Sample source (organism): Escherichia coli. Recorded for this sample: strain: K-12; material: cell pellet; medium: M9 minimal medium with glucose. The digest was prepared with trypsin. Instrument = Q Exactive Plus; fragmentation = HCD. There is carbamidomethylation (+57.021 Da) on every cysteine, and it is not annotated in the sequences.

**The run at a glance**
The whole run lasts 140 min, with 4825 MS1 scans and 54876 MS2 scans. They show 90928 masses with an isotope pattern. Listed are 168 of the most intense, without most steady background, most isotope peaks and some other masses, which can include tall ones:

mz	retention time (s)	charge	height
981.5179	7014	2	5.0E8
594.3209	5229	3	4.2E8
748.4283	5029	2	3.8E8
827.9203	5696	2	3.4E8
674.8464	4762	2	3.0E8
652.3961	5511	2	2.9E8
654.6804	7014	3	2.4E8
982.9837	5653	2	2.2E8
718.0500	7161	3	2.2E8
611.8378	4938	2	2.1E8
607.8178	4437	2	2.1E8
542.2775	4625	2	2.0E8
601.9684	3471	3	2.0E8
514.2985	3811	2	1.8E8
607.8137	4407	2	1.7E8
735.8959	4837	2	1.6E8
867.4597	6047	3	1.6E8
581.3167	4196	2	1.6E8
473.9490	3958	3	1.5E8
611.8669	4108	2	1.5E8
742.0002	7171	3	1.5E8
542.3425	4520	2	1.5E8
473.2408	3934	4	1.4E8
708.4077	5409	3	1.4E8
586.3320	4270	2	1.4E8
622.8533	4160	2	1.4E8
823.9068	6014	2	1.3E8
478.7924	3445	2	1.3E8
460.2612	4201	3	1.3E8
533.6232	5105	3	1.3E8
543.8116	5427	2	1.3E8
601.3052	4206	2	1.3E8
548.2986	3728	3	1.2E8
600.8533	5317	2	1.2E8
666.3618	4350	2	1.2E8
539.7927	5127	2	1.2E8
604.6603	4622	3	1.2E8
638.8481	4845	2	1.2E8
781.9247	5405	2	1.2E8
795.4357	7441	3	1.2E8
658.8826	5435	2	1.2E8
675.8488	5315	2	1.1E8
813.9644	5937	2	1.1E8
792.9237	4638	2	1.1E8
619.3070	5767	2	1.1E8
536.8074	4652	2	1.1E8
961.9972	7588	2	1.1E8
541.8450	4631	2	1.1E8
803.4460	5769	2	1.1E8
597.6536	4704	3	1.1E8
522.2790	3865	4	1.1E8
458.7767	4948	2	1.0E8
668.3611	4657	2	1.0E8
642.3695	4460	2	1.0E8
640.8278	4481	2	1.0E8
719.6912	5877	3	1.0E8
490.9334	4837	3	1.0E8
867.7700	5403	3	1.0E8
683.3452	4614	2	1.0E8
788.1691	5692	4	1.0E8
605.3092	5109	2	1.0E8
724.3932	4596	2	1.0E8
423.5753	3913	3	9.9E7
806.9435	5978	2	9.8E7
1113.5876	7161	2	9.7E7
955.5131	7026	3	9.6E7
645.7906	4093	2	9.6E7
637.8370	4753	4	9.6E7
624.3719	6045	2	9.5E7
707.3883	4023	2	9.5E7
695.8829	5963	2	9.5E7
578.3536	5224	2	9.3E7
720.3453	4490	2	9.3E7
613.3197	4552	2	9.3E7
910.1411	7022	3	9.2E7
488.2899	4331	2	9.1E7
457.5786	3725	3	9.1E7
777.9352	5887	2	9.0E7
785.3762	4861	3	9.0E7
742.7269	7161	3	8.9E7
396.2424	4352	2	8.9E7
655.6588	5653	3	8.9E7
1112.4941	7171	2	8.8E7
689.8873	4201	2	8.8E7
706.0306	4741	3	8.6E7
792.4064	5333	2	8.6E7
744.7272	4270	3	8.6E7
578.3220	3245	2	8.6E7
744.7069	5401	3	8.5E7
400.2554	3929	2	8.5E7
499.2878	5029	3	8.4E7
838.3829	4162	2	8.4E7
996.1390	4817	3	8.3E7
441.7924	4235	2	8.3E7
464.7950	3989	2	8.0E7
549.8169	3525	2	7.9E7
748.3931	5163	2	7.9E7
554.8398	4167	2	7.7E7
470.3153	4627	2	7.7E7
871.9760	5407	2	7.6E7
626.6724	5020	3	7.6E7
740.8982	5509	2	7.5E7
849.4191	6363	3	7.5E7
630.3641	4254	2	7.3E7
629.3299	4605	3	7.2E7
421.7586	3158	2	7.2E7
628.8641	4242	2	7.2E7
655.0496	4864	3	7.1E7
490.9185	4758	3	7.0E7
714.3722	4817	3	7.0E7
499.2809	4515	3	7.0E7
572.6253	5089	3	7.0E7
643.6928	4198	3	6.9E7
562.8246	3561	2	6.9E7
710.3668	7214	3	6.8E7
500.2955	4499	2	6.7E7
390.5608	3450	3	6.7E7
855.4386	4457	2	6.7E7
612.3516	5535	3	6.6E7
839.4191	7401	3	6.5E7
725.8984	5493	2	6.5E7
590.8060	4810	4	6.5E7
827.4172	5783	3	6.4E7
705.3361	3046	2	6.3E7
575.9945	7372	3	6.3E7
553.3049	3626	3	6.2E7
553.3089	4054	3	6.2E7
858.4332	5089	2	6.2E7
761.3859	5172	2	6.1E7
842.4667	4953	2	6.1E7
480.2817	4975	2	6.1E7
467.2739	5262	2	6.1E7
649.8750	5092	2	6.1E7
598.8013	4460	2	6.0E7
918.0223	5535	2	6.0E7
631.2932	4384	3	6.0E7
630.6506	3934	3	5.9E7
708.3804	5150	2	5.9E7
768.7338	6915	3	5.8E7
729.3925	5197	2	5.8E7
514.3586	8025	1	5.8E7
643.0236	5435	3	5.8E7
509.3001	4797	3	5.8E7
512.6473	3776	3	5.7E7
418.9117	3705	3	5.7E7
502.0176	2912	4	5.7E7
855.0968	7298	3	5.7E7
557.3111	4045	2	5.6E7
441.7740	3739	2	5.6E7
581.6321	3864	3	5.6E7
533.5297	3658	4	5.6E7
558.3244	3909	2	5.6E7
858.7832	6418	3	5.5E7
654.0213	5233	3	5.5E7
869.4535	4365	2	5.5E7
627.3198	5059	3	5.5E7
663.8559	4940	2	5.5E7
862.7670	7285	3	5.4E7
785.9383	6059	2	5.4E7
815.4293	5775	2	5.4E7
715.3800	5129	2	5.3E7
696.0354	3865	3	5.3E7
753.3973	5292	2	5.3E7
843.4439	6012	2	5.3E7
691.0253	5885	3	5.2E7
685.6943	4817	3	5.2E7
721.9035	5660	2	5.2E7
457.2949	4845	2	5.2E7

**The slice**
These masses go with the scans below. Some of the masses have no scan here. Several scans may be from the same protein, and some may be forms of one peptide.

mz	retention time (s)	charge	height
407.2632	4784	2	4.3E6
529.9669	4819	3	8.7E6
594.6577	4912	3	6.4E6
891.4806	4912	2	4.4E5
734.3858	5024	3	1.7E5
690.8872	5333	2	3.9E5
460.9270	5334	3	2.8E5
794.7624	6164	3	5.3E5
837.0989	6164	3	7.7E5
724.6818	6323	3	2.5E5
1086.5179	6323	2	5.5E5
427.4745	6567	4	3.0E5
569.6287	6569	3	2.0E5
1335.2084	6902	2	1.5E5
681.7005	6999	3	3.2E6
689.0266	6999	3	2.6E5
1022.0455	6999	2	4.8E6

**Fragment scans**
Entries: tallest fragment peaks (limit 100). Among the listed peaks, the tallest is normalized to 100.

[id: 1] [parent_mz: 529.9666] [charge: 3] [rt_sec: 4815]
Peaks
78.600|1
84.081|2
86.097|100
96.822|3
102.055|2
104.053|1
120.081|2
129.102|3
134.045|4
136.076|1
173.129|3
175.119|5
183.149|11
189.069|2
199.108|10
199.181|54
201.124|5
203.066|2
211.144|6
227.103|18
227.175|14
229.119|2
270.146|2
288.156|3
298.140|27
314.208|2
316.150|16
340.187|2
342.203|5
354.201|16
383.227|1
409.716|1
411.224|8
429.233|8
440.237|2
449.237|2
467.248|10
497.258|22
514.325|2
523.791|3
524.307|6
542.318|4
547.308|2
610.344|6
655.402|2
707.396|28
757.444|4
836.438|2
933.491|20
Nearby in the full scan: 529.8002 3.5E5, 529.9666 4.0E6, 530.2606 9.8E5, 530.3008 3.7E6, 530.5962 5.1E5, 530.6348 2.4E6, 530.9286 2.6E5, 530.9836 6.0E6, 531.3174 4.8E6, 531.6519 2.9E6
What it could be:
1. LIDSIIPEPLGGAHR 99%
Source protein: Acetyl-coenzyme A carboxylase carboxyl transferase subunit alpha (accA, P0ABD6)
Assigned peaks: 86.10 (imm L/I); 199.18 (a2); 707.40 (y7); 298.14 (int IDS-H2O); 497.26 (y5); 933.49 (y9); 227.10 (int PE); 354.20 (y7++); 316.15 (int IDS); 227.18 (b2); 183.15 (int IP-CO); 467.25 (y9++); 199.11 (int PE-CO); 429.23 (b4); 411.22 (b4-H2O); 610.34 (y6); 524.31 (b5-H2O); 211.14 (int IP); 342.20 (b3); 175.12 (y1); 201.12 (int SI); 542.32 (b5); 173.13 (int SI-CO); 523.79 (y10++); 514.33 (a5); 655.40 (b6); 340.19 (int IPE); 229.12 (int ID); 440.24 (y4); 102.06 (imm E); 836.44 (y8); 314.21 (a3); 203.07 (int DS); 409.72 (y8-H2O++)

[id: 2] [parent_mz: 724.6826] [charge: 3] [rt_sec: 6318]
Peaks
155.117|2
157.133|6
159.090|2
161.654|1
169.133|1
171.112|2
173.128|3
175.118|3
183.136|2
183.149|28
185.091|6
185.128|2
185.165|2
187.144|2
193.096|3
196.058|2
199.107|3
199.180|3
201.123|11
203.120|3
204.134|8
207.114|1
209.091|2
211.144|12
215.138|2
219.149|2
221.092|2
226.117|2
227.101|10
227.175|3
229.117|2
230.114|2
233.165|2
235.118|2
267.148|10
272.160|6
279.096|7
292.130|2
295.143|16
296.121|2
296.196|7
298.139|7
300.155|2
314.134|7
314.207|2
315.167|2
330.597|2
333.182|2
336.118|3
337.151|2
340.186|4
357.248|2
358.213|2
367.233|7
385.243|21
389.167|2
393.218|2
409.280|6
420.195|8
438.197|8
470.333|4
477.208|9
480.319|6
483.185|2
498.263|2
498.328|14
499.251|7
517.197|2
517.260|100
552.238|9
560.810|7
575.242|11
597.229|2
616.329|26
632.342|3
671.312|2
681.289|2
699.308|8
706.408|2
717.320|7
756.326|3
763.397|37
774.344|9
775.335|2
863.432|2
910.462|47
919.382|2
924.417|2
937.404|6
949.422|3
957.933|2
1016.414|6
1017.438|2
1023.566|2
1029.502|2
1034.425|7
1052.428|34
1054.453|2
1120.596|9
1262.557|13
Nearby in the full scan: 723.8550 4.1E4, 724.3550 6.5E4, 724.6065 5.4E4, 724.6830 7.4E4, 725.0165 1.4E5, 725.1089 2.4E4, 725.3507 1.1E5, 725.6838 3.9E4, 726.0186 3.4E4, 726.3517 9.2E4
What it could be:
1. EPAGTGGFGYDPIFFVPSEGK 99%
Source protein: dITP/XTP pyrophosphatase (rdgB, P52061)
Assigned peaks: 517.26 (y5); 910.46 (y8); 763.40 (y7); 1052.43 (b11); 183.15 (int PI-CO); 616.33 (y6); 295.14 (int FF); 1262.56 (b13); 211.14 (int PI); 267.15 (int FF-CO); 227.10 (b2); 552.24 (b7-H2O); 1120.60 (y10); 774.34 (b9); 204.13 (y2); 699.31 (b8-H2O); 438.20 (b5-H2O); 499.25 (y5-H2O); 298.14 (b3); 1034.43 (b11-H2O); 279.10 (int YD); 560.81 (y10++); 314.13 (int PSE); 717.32 (b8); 937.40 (b10); 185.09 (int PS); 756.33 (b9-H2O); 336.12 (int GYD); 199.11 (a2); 193.10 (int GY-CO); 230.11 (int AGT); 333.18 (y3); 300.16 (y6-NH3++); 919.38 (b10-H2O); 209.09 (b2-H2O); 358.21 (int PIF); 296.12 (int PSE-H2O); 315.17 (y3-H2O); 226.12 (int PAG); 483.19 (int FGYD); 221.09 (int GY); 337.15 (b4-H2O)

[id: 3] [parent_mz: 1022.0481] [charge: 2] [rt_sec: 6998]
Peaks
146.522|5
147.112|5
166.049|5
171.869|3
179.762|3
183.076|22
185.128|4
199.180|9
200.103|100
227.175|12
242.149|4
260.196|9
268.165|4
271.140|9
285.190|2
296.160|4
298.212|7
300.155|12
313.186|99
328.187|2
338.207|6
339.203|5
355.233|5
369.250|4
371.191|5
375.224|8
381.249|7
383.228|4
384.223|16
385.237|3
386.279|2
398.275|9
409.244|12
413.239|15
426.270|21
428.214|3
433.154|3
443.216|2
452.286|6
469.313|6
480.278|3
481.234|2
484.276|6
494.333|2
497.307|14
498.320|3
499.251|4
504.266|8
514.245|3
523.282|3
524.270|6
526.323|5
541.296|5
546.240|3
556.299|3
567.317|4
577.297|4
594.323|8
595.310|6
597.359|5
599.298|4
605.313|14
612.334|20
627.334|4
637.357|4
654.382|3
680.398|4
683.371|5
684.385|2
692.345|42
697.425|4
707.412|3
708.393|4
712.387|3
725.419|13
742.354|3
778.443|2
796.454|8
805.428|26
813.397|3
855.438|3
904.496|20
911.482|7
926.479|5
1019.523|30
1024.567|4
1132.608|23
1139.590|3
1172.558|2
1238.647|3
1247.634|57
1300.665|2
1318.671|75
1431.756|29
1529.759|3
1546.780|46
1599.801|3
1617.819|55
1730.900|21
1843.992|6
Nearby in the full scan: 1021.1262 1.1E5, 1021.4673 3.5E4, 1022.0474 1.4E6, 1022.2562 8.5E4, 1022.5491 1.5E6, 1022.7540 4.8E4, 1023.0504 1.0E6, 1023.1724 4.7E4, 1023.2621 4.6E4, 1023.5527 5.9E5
What it could be:
1. AQLLADLADLDVLSTEDLK 99%
Source protein: Acetyl-coenzyme A carboxylase carboxyl transferase subunit alpha (accA, P0ABD6)
Assigned peaks: 200.10 (b2); 313.19 (b3); 1318.67 (y12); 1247.63 (y11); 1617.82 (y15); 1546.78 (y14); 692.35 (y6); 1019.52 (y9); 1431.76 (y13); 805.43 (y7); 1132.61 (y10); 183.08 (b2-NH3); 426.27 (b4); 1730.90 (y16); 904.50 (y8); 612.33 (b6); 413.24 (int LLAD); 605.31 (y5); 497.31 (b5); 725.42 (b7); 409.24 (b4-NH3); 300.16 (int LAD); 227.18 (int LL); 260.20 (y2); 398.28 (a4); 199.18 (int LL-CO); 796.45 (b8); 375.22 (y3); 594.32 (b6-H2O); 504.27 (y4); 298.21 (int LLA); 911.48 (b9); 1843.99 (y17); 469.31 (a5); 595.31 (b6-NH3); 147.11 (y1); 371.19 (int ADLA); 355.23 (int QLL); 708.39 (b7-NH3); 697.43 (a7); 296.16 (b3-NH3); 185.13 (int LA); 242.15 (int QL); 1024.57 (b10); 480.28 (b5-NH3); 707.41 (b7-H2O); 1139.59 (b11); 1599.80 (y15-H2O); 1529.76 (y14-NH3); 433.15 (int STED); 328.19 (int LDV); 1300.67 (y12-H2O); 778.44 (b8-H2O); 443.22 (int DLDV); 285.19 (a3)

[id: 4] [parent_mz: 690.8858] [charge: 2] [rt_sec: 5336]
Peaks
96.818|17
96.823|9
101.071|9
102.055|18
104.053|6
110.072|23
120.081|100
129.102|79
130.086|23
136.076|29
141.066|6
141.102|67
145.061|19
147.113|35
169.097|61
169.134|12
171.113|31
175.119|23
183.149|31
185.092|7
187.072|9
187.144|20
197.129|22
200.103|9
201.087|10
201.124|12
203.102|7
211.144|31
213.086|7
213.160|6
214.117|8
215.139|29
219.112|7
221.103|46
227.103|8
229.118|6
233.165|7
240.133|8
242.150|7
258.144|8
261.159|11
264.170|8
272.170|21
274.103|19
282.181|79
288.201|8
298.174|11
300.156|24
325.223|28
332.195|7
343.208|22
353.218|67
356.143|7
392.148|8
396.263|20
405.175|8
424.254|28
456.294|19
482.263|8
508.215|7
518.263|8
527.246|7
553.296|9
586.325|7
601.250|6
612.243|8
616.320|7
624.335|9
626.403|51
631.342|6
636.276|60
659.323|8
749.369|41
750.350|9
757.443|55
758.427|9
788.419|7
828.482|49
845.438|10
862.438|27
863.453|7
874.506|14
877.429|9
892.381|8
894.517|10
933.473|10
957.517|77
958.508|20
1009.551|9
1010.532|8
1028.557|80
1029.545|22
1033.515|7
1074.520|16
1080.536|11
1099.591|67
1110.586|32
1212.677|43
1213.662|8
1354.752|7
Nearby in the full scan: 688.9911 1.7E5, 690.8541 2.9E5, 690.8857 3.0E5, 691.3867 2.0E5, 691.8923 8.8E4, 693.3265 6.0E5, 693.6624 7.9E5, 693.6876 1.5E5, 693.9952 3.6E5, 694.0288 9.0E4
What it could be:
1. APLAAEAMGIIAPR 99%
Source protein: Acetyl-coenzyme A carboxylase carboxyl transferase subunit alpha (accA, P0ABD6)
Assigned peaks: 1028.56 (y10); 282.18 (b3); 957.52 (y9); 353.22 (b4); 141.10 (a2); 1099.59 (y11); 169.10 (b2); 757.44 (y7); 626.40 (y6); 828.48 (y8); 1212.68 (y12); 325.22 (a4); 424.25 (b5); 175.12 (y1); 343.21 (y3); 272.17 (y2); 396.26 (a5); 456.29 (y4); 102.06 (imm E); 553.30 (b6); 624.34 (b7); 264.17 (b3-H2O); 482.26 (int PLAAE); 104.05 (imm M)

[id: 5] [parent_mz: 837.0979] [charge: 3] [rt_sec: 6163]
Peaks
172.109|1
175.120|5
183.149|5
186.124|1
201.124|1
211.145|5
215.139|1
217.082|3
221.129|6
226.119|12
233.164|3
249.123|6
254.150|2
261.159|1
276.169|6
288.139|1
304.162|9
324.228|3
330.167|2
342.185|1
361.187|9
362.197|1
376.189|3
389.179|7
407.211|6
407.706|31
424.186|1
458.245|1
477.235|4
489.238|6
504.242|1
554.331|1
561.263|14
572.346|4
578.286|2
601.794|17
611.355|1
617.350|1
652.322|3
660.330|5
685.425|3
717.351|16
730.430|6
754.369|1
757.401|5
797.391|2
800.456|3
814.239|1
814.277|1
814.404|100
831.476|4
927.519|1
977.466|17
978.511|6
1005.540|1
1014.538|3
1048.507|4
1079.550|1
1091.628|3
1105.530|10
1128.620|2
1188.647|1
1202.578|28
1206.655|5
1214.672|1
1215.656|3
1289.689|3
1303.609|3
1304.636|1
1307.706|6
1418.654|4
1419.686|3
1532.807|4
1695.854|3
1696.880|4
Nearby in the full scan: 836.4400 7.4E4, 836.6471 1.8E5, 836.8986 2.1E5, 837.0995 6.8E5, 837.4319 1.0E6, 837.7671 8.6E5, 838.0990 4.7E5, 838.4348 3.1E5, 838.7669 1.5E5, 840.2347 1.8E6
What it could be:
1. FKMPIITFIDTPGAYPGVGAEER 99%
Source protein: Acetyl-coenzyme A carboxylase carboxyl transferase subunit alpha (accA, P0ABD6)
Assigned peaks: 814.40 (y8); 407.71 (y8++); 1202.58 (y12); 977.47 (y9); 601.79 (y12++); 717.35 (y7); 561.26 (y5); 226.12 (int PGA); 1105.53 (y11); 304.16 (y2); 389.18 (int PGAY); 249.12 (int TF); 489.24 (y9++); 407.21 (b3); 276.17 (b2); 730.43 (b6); 221.13 (int TF-CO); 1307.71 (b11); 211.15 (int PI); 660.33 (y6); 183.15 (int PI-CO); 175.12 (y1); 1206.66 (b10); 1418.65 (y14); 477.24 (int TFID); 1048.51 (y10); 572.35 (int PIITF); 831.48 (b7); 1532.81 (b14); 652.32 (y13++); 1289.69 (b11-H2O); 1091.63 (b9); 376.19 (int FID); 685.43 (int PIITFI); 217.08 (int DT); 324.23 (int PII); 233.16 (int FI-CO); 254.15 (int PGV); 330.17 (int IDT); 342.19 (int MPI); 617.35 (b5); 261.16 (int FI); 504.24 (y4); 1188.65 (b10-H2O); 215.14 (int IT)

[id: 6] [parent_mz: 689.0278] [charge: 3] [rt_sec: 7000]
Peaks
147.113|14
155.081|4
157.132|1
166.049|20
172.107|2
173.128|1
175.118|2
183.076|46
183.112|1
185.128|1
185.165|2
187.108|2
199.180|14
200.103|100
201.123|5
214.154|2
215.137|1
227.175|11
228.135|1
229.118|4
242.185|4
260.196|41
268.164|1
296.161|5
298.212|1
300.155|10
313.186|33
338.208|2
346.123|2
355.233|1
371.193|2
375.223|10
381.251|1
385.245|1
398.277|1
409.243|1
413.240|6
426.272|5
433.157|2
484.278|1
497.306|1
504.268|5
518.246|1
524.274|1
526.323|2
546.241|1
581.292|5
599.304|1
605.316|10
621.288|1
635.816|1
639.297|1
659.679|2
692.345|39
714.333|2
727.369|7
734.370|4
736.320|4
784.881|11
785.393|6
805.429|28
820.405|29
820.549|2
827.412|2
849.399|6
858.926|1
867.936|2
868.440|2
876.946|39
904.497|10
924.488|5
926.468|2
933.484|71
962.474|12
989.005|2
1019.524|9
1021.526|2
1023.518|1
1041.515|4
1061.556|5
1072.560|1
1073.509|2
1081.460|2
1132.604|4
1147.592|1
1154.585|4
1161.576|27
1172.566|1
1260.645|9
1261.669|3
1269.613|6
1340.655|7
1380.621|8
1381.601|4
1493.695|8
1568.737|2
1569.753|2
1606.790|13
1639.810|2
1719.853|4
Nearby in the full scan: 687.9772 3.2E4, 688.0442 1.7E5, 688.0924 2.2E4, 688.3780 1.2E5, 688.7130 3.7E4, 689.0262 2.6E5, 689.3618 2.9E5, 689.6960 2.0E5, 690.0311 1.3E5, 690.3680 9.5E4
Against scan 3, this peptide measures about 21.98 Da heavier. Recurring here: that scan's y3, y4, y5, y6, y7, y8, y9 and y10. Moved by the same mass: that scan's b11 to 1161.58, y11 to 1269.61, y12 to 1340.66, y15 to 1639.81.
What it could be:
1. AQLLADLADLDVLSTEDLK plus a sodium ion in place of a proton (+21.982 Da), site not determined 90%
Source protein: Acetyl-coenzyme A carboxylase carboxyl transferase subunit alpha (accA, P0ABD6)
Assigned peaks: 200.10 (b2); 183.08 (b2-NH3); 260.20 (y2); 692.35 (y6); 876.95 (y16++); 313.19 (b3); 820.41 (y15++); 805.43 (y7); 1161.58 (b11); 147.11 (y1); 199.18 (int LL-CO); 784.88 (y14++); 227.18 (int LL); 375.22 (y3); 904.50 (y8); 300.16 (int LAD); 605.32 (y5); 1019.52 (y9); 1260.65 (b12); 727.37 (y13++); 1340.66 (y12); 1269.61 (y11); 413.24 (int LLAD); 426.27 (b4); 296.16 (b3-NH3); 504.27 (y4); 924.49 (y17-H2O++); 201.12 (int LS); 1132.60 (y10); 229.12 (int DL); 242.19 (y2-H2O); 433.16 (int STED); 989.01 (y18-NH3++); 868.44 (y16-NH3++); 1639.81 (y15); 346.12 (int TED); 371.19 (int ADLA); 867.94 (y16-H2O++); 172.11 (a2); 183.11 (int LS-H2O); 173.13 (int LS-CO); 409.24 (b4-NH3); 185.13 (int LA); 298.21 (int LLA); 398.28 (a4); 157.13 (int LA-CO); 497.31 (b5); 355.23 (int QLL)

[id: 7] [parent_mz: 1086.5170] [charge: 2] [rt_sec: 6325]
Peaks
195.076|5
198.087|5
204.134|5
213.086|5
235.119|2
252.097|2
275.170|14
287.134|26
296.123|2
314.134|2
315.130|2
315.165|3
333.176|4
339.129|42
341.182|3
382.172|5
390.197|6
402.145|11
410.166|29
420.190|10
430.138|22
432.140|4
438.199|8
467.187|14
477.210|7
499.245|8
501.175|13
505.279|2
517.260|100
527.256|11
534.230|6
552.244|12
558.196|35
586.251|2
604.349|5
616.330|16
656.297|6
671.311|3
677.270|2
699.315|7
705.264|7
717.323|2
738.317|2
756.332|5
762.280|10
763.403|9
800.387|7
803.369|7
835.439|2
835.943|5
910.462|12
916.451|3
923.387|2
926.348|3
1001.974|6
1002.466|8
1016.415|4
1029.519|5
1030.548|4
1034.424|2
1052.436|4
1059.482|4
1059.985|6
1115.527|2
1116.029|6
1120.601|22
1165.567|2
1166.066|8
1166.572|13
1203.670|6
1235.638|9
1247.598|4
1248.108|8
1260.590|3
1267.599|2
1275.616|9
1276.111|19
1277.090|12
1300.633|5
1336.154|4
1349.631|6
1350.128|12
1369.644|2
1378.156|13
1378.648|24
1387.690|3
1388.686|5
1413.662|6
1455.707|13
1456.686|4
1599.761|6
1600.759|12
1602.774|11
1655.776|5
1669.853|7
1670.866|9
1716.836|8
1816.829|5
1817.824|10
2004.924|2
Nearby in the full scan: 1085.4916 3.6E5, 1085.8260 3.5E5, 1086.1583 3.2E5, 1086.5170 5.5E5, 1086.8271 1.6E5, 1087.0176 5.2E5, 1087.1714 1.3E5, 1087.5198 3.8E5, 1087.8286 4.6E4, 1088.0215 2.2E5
The same neutral mass as scan 2, in a different charge state and at about the same time. The peaks in common include that scan's b11, y2, y3, y5, y6, y7, y8 and y10.
What it could be:
1. EPAGTGGFGYDPIFFVPSEGK 99%
Source protein: dITP/XTP pyrophosphatase (rdgB, P52061)
Assigned peaks: 517.26 (y5); 287.13 (int AGTG); 1120.60 (y10); 616.33 (y6); 1455.71 (y13); 910.46 (y8); 552.24 (b7-H2O); 1602.77 (y14); 763.40 (y7); 1235.64 (y11); 438.20 (b5-H2O); 499.25 (y5-H2O); 1716.84 (y16); 699.32 (b8-H2O); 204.13 (y2); 1655.78 (b16); 604.35 (int PIFFV); 756.33 (b9-H2O); 1052.44 (b11); 333.18 (y3); 315.17 (y3-H2O); 314.13 (int PSE); 717.32 (b8); 1034.42 (b11-H2O); 505.28 (int PIFF); 296.12 (int PSE-H2O)

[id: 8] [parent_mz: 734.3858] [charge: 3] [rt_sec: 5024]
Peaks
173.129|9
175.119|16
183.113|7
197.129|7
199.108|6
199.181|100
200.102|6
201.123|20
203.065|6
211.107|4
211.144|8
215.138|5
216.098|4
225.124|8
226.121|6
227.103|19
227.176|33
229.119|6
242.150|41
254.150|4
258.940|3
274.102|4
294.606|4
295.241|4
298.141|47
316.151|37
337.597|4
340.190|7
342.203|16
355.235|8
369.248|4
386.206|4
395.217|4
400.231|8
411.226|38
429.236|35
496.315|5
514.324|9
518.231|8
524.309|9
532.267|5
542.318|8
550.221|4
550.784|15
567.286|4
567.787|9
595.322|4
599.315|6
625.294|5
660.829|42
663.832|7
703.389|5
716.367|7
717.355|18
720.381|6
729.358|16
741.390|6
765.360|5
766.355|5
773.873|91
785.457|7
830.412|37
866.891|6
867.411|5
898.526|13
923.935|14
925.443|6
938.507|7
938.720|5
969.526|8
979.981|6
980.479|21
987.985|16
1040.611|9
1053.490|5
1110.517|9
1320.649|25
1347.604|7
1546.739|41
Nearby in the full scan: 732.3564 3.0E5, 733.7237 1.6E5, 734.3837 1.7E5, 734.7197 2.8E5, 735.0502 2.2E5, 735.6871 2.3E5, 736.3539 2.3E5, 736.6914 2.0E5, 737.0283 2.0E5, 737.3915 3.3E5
Relative to scan 1, this peptide measures about 613.26 Da heavier. The peaks in common include that scan's b2, b3, b4 and b5. Moved by the same mass, divided by the ion's charge: scan 1's y4 to 1053.49 (y10 here), y5 to 1110.52 (y11 here), y7 to 1320.65 (y13 here), y7++ to 660.83 (y13++ here), y9 to 1546.74 (y15 here).
What it could be:
1. LIDSIIPEPLGGAHRNPEAMA 99%
Source protein: Acetyl-coenzyme A carboxylase carboxyl transferase subunit alpha (accA, P0ABD6)
Assigned peaks: 199.18 (a2); 773.87 (y15++); 298.14 (int PEA); 660.83 (y13++); 1546.74 (y15); 411.23 (b4-H2O); 316.15 (int IDS); 830.41 (y16++); 429.24 (b4); 227.18 (b2); 1320.65 (y13); 201.12 (int SI); 227.10 (int PE); 342.20 (b3); 987.99 (y19++); 524.31 (b5-H2O); 514.32 (a5); 173.13 (int SI-CO); 1110.52 (y11); 518.23 (y5); 542.32 (b5); 211.14 (int IP); 340.19 (int IPE); 183.11 (int SI-H2O); 229.12 (int ID); 203.07 (int DS); 199.11 (int PE-CO); 925.44 (y8); 765.36 (y15-NH3++); 1053.49 (y10)

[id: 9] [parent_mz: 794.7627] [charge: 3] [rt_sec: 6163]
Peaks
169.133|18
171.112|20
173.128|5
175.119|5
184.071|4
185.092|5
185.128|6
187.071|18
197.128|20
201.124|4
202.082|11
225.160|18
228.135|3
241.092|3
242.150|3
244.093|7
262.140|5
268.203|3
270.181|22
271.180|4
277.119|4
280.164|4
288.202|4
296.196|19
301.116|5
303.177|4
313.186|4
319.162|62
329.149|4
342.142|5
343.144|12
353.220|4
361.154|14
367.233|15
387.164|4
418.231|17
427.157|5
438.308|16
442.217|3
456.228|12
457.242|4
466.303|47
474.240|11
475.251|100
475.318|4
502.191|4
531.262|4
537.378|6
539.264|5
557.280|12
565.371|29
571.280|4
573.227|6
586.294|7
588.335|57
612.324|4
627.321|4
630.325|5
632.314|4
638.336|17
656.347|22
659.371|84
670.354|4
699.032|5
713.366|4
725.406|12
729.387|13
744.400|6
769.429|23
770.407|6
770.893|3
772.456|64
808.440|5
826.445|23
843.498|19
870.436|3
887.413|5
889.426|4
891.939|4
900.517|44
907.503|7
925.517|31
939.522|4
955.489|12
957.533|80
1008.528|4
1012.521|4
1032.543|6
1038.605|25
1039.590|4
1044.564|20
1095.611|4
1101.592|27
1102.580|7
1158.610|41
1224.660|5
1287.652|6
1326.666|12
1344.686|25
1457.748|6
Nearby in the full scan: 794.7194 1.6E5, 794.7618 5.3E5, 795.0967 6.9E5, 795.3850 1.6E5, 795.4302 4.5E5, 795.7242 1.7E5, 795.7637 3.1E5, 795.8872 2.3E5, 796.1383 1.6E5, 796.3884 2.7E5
What it could be:
1. LGVPVVCTVIGEGGSGGALAIGVGDK 99%
Source protein: Acetyl-coenzyme A carboxylase carboxyl transferase subunit alpha (accA, P0ABD6)
Assigned peaks: 475.25 (y5); 659.37 (y7); 957.53 (y11); 772.46 (y8); 319.16 (y3); 588.34 (y6); 466.30 (b5); 900.52 (y10); 1158.61 (y14); 925.52 (b9); 565.37 (b6); 1101.59 (y13); 1344.69 (y16); 1038.61 (b10); 826.45 (b8); 656.35 (int PVVCTV); 270.18 (b3); 1044.56 (y12); 171.11 (b2); 197.13 (int VP); 843.50 (y9); 296.20 (int VPV); 187.07 (int GE); 169.13 (int VP-CO); 418.23 (y4); 438.31 (a5); 367.23 (b4); 361.15 (int VCT); 729.39 (y17++); 725.41 (b7); 1326.67 (y16-H2O); 456.23 (int PVVC); 343.14 (int VCT-H2O); 202.08 (int GGS); 474.24 (int CTVI); 244.09 (int GEG); 907.50 (b9-H2O); 1457.75 (y17); 537.38 (a6); 185.13 (int AL); 770.41 (y18-NH3++); 1287.65 (y15); 262.14 (y2); 1224.66 (b12); 173.13 (int TV-CO); 808.44 (b8-H2O); 301.12 (int GEGG); 201.12 (int TV); 184.07 (int GGS-H2O); 939.52 (y11-H2O); 353.22 (int GVPV); 1095.61 (b11); 457.24 (y5-H2O); 1008.53 (y22++); 313.19 (int GALA); 242.15 (int GAL)

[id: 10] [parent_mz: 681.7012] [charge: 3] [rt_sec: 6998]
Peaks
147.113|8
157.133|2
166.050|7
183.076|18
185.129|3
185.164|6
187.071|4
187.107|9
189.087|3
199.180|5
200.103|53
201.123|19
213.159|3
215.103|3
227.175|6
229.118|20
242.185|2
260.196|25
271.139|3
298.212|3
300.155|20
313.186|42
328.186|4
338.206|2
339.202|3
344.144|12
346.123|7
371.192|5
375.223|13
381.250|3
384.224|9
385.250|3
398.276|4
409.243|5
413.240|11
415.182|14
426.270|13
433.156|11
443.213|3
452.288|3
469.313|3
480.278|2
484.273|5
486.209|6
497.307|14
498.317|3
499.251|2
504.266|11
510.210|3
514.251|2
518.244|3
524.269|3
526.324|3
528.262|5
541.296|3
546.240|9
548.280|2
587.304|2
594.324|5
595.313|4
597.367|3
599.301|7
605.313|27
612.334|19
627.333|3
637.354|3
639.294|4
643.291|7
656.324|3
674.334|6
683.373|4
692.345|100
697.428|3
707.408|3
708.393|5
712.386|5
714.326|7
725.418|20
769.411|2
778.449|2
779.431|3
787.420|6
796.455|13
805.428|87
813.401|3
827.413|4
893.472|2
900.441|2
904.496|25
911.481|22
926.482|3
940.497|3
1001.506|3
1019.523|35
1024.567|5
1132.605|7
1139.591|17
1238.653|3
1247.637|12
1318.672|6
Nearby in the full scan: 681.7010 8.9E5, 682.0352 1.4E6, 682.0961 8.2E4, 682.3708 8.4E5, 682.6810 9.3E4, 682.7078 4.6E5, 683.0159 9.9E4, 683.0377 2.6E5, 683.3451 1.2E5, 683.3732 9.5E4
Same neutral mass as scan 3, at another charge and at about the same time. Recurring here: that scan's y5, y6, y7, y8, y9, y10, y11 and y12.
What it could be:
1. AQLLADLADLDVLSTEDLK 99%
Source protein: Acetyl-coenzyme A carboxylase carboxyl transferase subunit alpha (accA, P0ABD6)
Assigned peaks: 692.35 (y6); 805.43 (y7); 200.10 (b2); 313.19 (b3); 1019.52 (y9); 605.31 (y5); 260.20 (y2); 904.50 (y8); 911.48 (b9); 300.16 (int LAD); 725.42 (b7); 229.12 (int DL); 201.12 (int LS); 612.33 (b6); 183.08 (b2-NH3); 1139.59 (b11); 497.31 (b5); 415.18 (int DLAD); 426.27 (b4); 796.46 (b8); 375.22 (y3); 344.14 (int DLD); 1247.64 (y11); 433.16 (int STED); 504.27 (y4); 413.24 (int LLAD); 187.11 (int DV-CO); 147.11 (y1); 1132.61 (y10); 346.12 (int TED); 1318.67 (y12); 227.18 (int LL); 185.16 (int VL-CO); 787.42 (y7-H2O); 674.33 (y6-H2O); 199.18 (int LL-CO); 371.19 (int ADLA); 1024.57 (b10); 409.24 (b4-NH3); 708.39 (b7-NH3); 594.32 (b6-H2O); 187.07 (int AD); 398.28 (a4); 328.19 (int LDV); 595.31 (b6-NH3); 298.21 (int LLA); 707.41 (b7-H2O); 185.13 (int LA); 189.09 (int ST); 215.10 (int DV); 1001.51 (y9-H2O); 697.43 (a7); 469.31 (a5); 779.43 (b8-NH3); 443.21 (int DLDV); 213.16 (int VL); 1238.65 (b12); 242.19 (y2-H2O); 587.30 (y5-H2O); 480.28 (b5-NH3); 893.47 (b9-H2O); 778.45 (b8-H2O); 157.13 (int LA-CO)

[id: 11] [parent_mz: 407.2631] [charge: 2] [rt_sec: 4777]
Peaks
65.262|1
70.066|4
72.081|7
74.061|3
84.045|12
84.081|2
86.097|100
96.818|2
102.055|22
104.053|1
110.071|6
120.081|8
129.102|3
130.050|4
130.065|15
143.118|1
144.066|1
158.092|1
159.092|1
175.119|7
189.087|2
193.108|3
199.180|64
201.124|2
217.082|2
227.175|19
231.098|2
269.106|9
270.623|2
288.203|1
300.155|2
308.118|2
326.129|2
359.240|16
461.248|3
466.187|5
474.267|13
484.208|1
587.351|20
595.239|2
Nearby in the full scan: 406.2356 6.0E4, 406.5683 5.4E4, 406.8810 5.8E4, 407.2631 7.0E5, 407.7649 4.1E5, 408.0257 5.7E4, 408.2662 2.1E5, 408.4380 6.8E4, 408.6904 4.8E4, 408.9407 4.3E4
What it could be:
1. LLLDALR 99%
Source protein: dITP/XTP pyrophosphatase (rdgB, P52061)
Assigned peaks: 86.10 (imm L/I); 199.18 (a2); 587.35 (y5); 227.18 (b2); 359.24 (y3); 474.27 (y4); 175.12 (y1); 300.16 (int LDA); 158.09 (y1-NH3); 288.20 (y2)

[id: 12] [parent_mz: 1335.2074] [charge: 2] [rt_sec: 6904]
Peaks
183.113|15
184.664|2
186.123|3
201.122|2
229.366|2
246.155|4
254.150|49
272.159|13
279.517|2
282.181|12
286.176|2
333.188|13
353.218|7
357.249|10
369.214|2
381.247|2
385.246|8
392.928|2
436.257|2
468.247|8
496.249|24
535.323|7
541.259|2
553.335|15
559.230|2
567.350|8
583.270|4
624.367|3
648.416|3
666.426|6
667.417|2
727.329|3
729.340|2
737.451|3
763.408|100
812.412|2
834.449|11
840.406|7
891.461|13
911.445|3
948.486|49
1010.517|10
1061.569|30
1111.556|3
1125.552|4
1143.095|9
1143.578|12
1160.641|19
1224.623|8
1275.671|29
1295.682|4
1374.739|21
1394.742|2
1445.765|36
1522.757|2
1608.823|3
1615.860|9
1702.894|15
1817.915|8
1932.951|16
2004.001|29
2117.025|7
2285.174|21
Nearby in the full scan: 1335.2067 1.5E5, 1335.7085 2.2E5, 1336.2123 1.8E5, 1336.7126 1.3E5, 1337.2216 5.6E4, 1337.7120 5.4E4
What it could be:
1. VTALPAIADDSGLAVDVLGGAPGIYSAR 99%
Source protein: dITP/XTP pyrophosphatase (rdgB, P52061)
Assigned peaks: 763.41 (y7); 254.15 (b3-H2O); 948.49 (y10); 1445.77 (y15); 1061.57 (y11); 1275.67 (y13); 2004.00 (y21); 496.25 (y4); 2285.17 (y24); 1374.74 (y14); 1160.64 (y12); 1932.95 (y20); 553.34 (b6); 1702.89 (y18); 183.11 (b2-H2O); 891.46 (y9); 333.19 (y3); 272.16 (b3); 282.18 (int ALP); 834.45 (y8); 357.25 (a4); 1615.86 (y17); 1143.10 (y24++); 1224.62 (b13); 1817.92 (y19); 468.25 (int PAIAD); 385.25 (b4); 535.32 (b6-H2O); 353.22 (int ALPA); 666.43 (b7); 583.27 (int PAIADD); 1295.68 (b14); 246.16 (y2); 1111.56 (b12); 737.45 (b8); 1608.82 (b17); 648.42 (b7-H2O); 1394.74 (b15); 286.18 (int TAL); 201.12 (b2)

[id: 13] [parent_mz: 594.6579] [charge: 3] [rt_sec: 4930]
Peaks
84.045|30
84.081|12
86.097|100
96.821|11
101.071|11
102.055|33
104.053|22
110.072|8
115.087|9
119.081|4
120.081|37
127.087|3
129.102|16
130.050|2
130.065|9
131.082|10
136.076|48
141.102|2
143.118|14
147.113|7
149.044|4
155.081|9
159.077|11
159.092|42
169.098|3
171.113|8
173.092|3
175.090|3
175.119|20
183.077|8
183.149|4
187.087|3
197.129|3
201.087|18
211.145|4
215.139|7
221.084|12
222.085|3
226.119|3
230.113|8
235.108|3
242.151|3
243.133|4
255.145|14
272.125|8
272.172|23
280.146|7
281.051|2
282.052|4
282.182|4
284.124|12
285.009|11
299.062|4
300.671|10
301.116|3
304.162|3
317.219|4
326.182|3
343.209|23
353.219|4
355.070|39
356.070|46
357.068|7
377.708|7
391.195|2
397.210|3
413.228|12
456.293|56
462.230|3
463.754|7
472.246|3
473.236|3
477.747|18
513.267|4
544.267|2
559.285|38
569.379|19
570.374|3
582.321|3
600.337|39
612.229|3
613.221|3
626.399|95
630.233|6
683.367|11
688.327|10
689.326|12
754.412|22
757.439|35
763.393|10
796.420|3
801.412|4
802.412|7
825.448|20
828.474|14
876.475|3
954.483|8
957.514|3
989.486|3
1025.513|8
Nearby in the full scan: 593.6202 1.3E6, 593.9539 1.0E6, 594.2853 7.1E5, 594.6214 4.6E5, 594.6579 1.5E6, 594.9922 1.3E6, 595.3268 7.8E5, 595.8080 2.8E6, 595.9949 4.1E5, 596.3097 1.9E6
Relative to scan 4, this peptide measures about 401.19 Da heavier. The peaks in common include that scan's y1, y2, y3, y4, y6, y7, y8 and y9. Moved by the same mass: that scan's b3 to 683.37 (b7 here), b4 to 754.41 (b8 here), b5 to 825.45 (b9 here), b6 to 954.48 (b10 here).
What it could be:
1. SADKAPLAAEAMGIIAPR 99%
Source protein: Acetyl-coenzyme A carboxylase carboxyl transferase subunit alpha (accA, P0ABD6)
Assigned peaks: 86.10 (imm L/I); 626.40 (y6); 456.29 (y4); 757.44 (y7); 102.06 (imm E); 84.05 (imm E-H2O); 343.21 (y3); 272.17 (y2); 104.05 (imm M); 754.41 (b8); 825.45 (b9); 175.12 (y1); 569.38 (y5); 201.09 (int AE); 477.75 (b10++); 143.12 (int GI-CO); 828.47 (y8); 255.15 (y2-NH3); 84.08 (imm K-NH3); 413.23 (b9++); 683.37 (b7); 159.08 (b2); 131.08 (a2); 272.13 (int AAE); 171.11 (int GI); 954.48 (b10); 183.08 (int AE-H2O); 377.71 (b8++); 513.27 (b11++); 183.15 (int PL-CO); 282.18 (int APL); 353.22 (int APLA); 211.15 (int PL); 473.24 (b5); 173.09 (int AE-CO); 326.18 (y3-NH3); 169.10 (int AP); 957.51 (y9); 141.10 (int AP-CO)
Probably mixed in: TQMSETIWLEPASER (3+, m/z 593.29): 230.11 (b2); 304.16 (y2); 391.20 (y3); 462.23 (y4); 559.29 (y5); 688.33 (y6); 801.41 (y7)

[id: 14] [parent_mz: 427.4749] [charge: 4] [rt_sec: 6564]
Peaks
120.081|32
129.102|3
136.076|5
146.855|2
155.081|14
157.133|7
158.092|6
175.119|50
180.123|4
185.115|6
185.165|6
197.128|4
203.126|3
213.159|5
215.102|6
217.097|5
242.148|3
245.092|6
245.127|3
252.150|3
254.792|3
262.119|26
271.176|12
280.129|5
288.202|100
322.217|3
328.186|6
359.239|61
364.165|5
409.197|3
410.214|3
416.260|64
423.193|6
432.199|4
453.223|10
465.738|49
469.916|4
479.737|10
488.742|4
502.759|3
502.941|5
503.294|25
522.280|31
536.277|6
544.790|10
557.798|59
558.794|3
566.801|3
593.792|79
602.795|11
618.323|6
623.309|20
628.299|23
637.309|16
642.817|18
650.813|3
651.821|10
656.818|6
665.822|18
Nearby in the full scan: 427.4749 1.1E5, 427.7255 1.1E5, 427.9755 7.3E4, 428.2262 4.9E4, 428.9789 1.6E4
What it could be:
1. NFGMPAPEGYRKALR 90%
Source protein: Acetyl-coenzyme A carboxylase carboxyl transferase subunit alpha (accA, P0ABD6)
Assigned peaks: 288.20 (y2); 359.24 (y3); 175.12 (y1); 120.08 (imm F); 262.12 (b2); 665.82 (b12-H2O++); 271.18 (y2-NH3); 158.09 (y1-NH3); 245.09 (b2-NH3); 136.08 (imm Y); 180.12 (y3++)

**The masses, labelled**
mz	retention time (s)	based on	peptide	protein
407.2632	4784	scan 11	LLLDALR	rdgB
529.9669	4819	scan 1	LIDSIIPEPLGGAHR	accA
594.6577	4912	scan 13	SADKAPLAAEAMGIIAPR	accA
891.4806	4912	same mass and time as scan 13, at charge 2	SADKAPLAAEAMGIIAPR	accA
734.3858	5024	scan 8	LIDSIIPEPLGGAHRNPEAMA	accA
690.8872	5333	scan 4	APLAAEAMGIIAPR	accA
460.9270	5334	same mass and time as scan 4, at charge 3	APLAAEAMGIIAPR	accA
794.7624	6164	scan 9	LGVPVVCTVIGEGGSGGALAIGVGDK	accA
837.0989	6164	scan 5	FKMPIITFIDTPGAYPGVGAEER	accA
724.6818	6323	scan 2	EPAGTGGFGYDPIFFVPSEGK	rdgB
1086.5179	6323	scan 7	EPAGTGGFGYDPIFFVPSEGK	rdgB
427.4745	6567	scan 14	NFGMPAPEGYRKALR	accA
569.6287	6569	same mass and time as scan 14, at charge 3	NFGMPAPEGYRKALR	accA
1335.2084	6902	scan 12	VTALPAIADDSGLAVDVLGGAPGIYSAR	rdgB
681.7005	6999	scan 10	AQLLADLADLDVLSTEDLK	accA
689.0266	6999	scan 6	AQLLADLADLDVLSTEDLK with a sodium ion in place of a proton (+21.982 Da) (unlocalised)	accA
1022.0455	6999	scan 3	AQLLADLADLDVLSTEDLK	accA

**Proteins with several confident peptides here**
- Scans 1, 3, 4, 5, 6, 8, 9, 10, 13 and 14: 8 peptides of Acetyl-coenzyme A carboxylase carboxyl transferase subunit alpha (accA, P0ABD6). These scans cover residues 131-145, 153-175, 191-216, 240-257, 263-283 and 288-306 of its 319 residues.
- Scans 2, 7, 11 and 12: 3 peptides of dITP/XTP pyrophosphatase (rdgB, P52061). These scans cover residues 60-87, 147-167 and 189-195 of its 197 residues.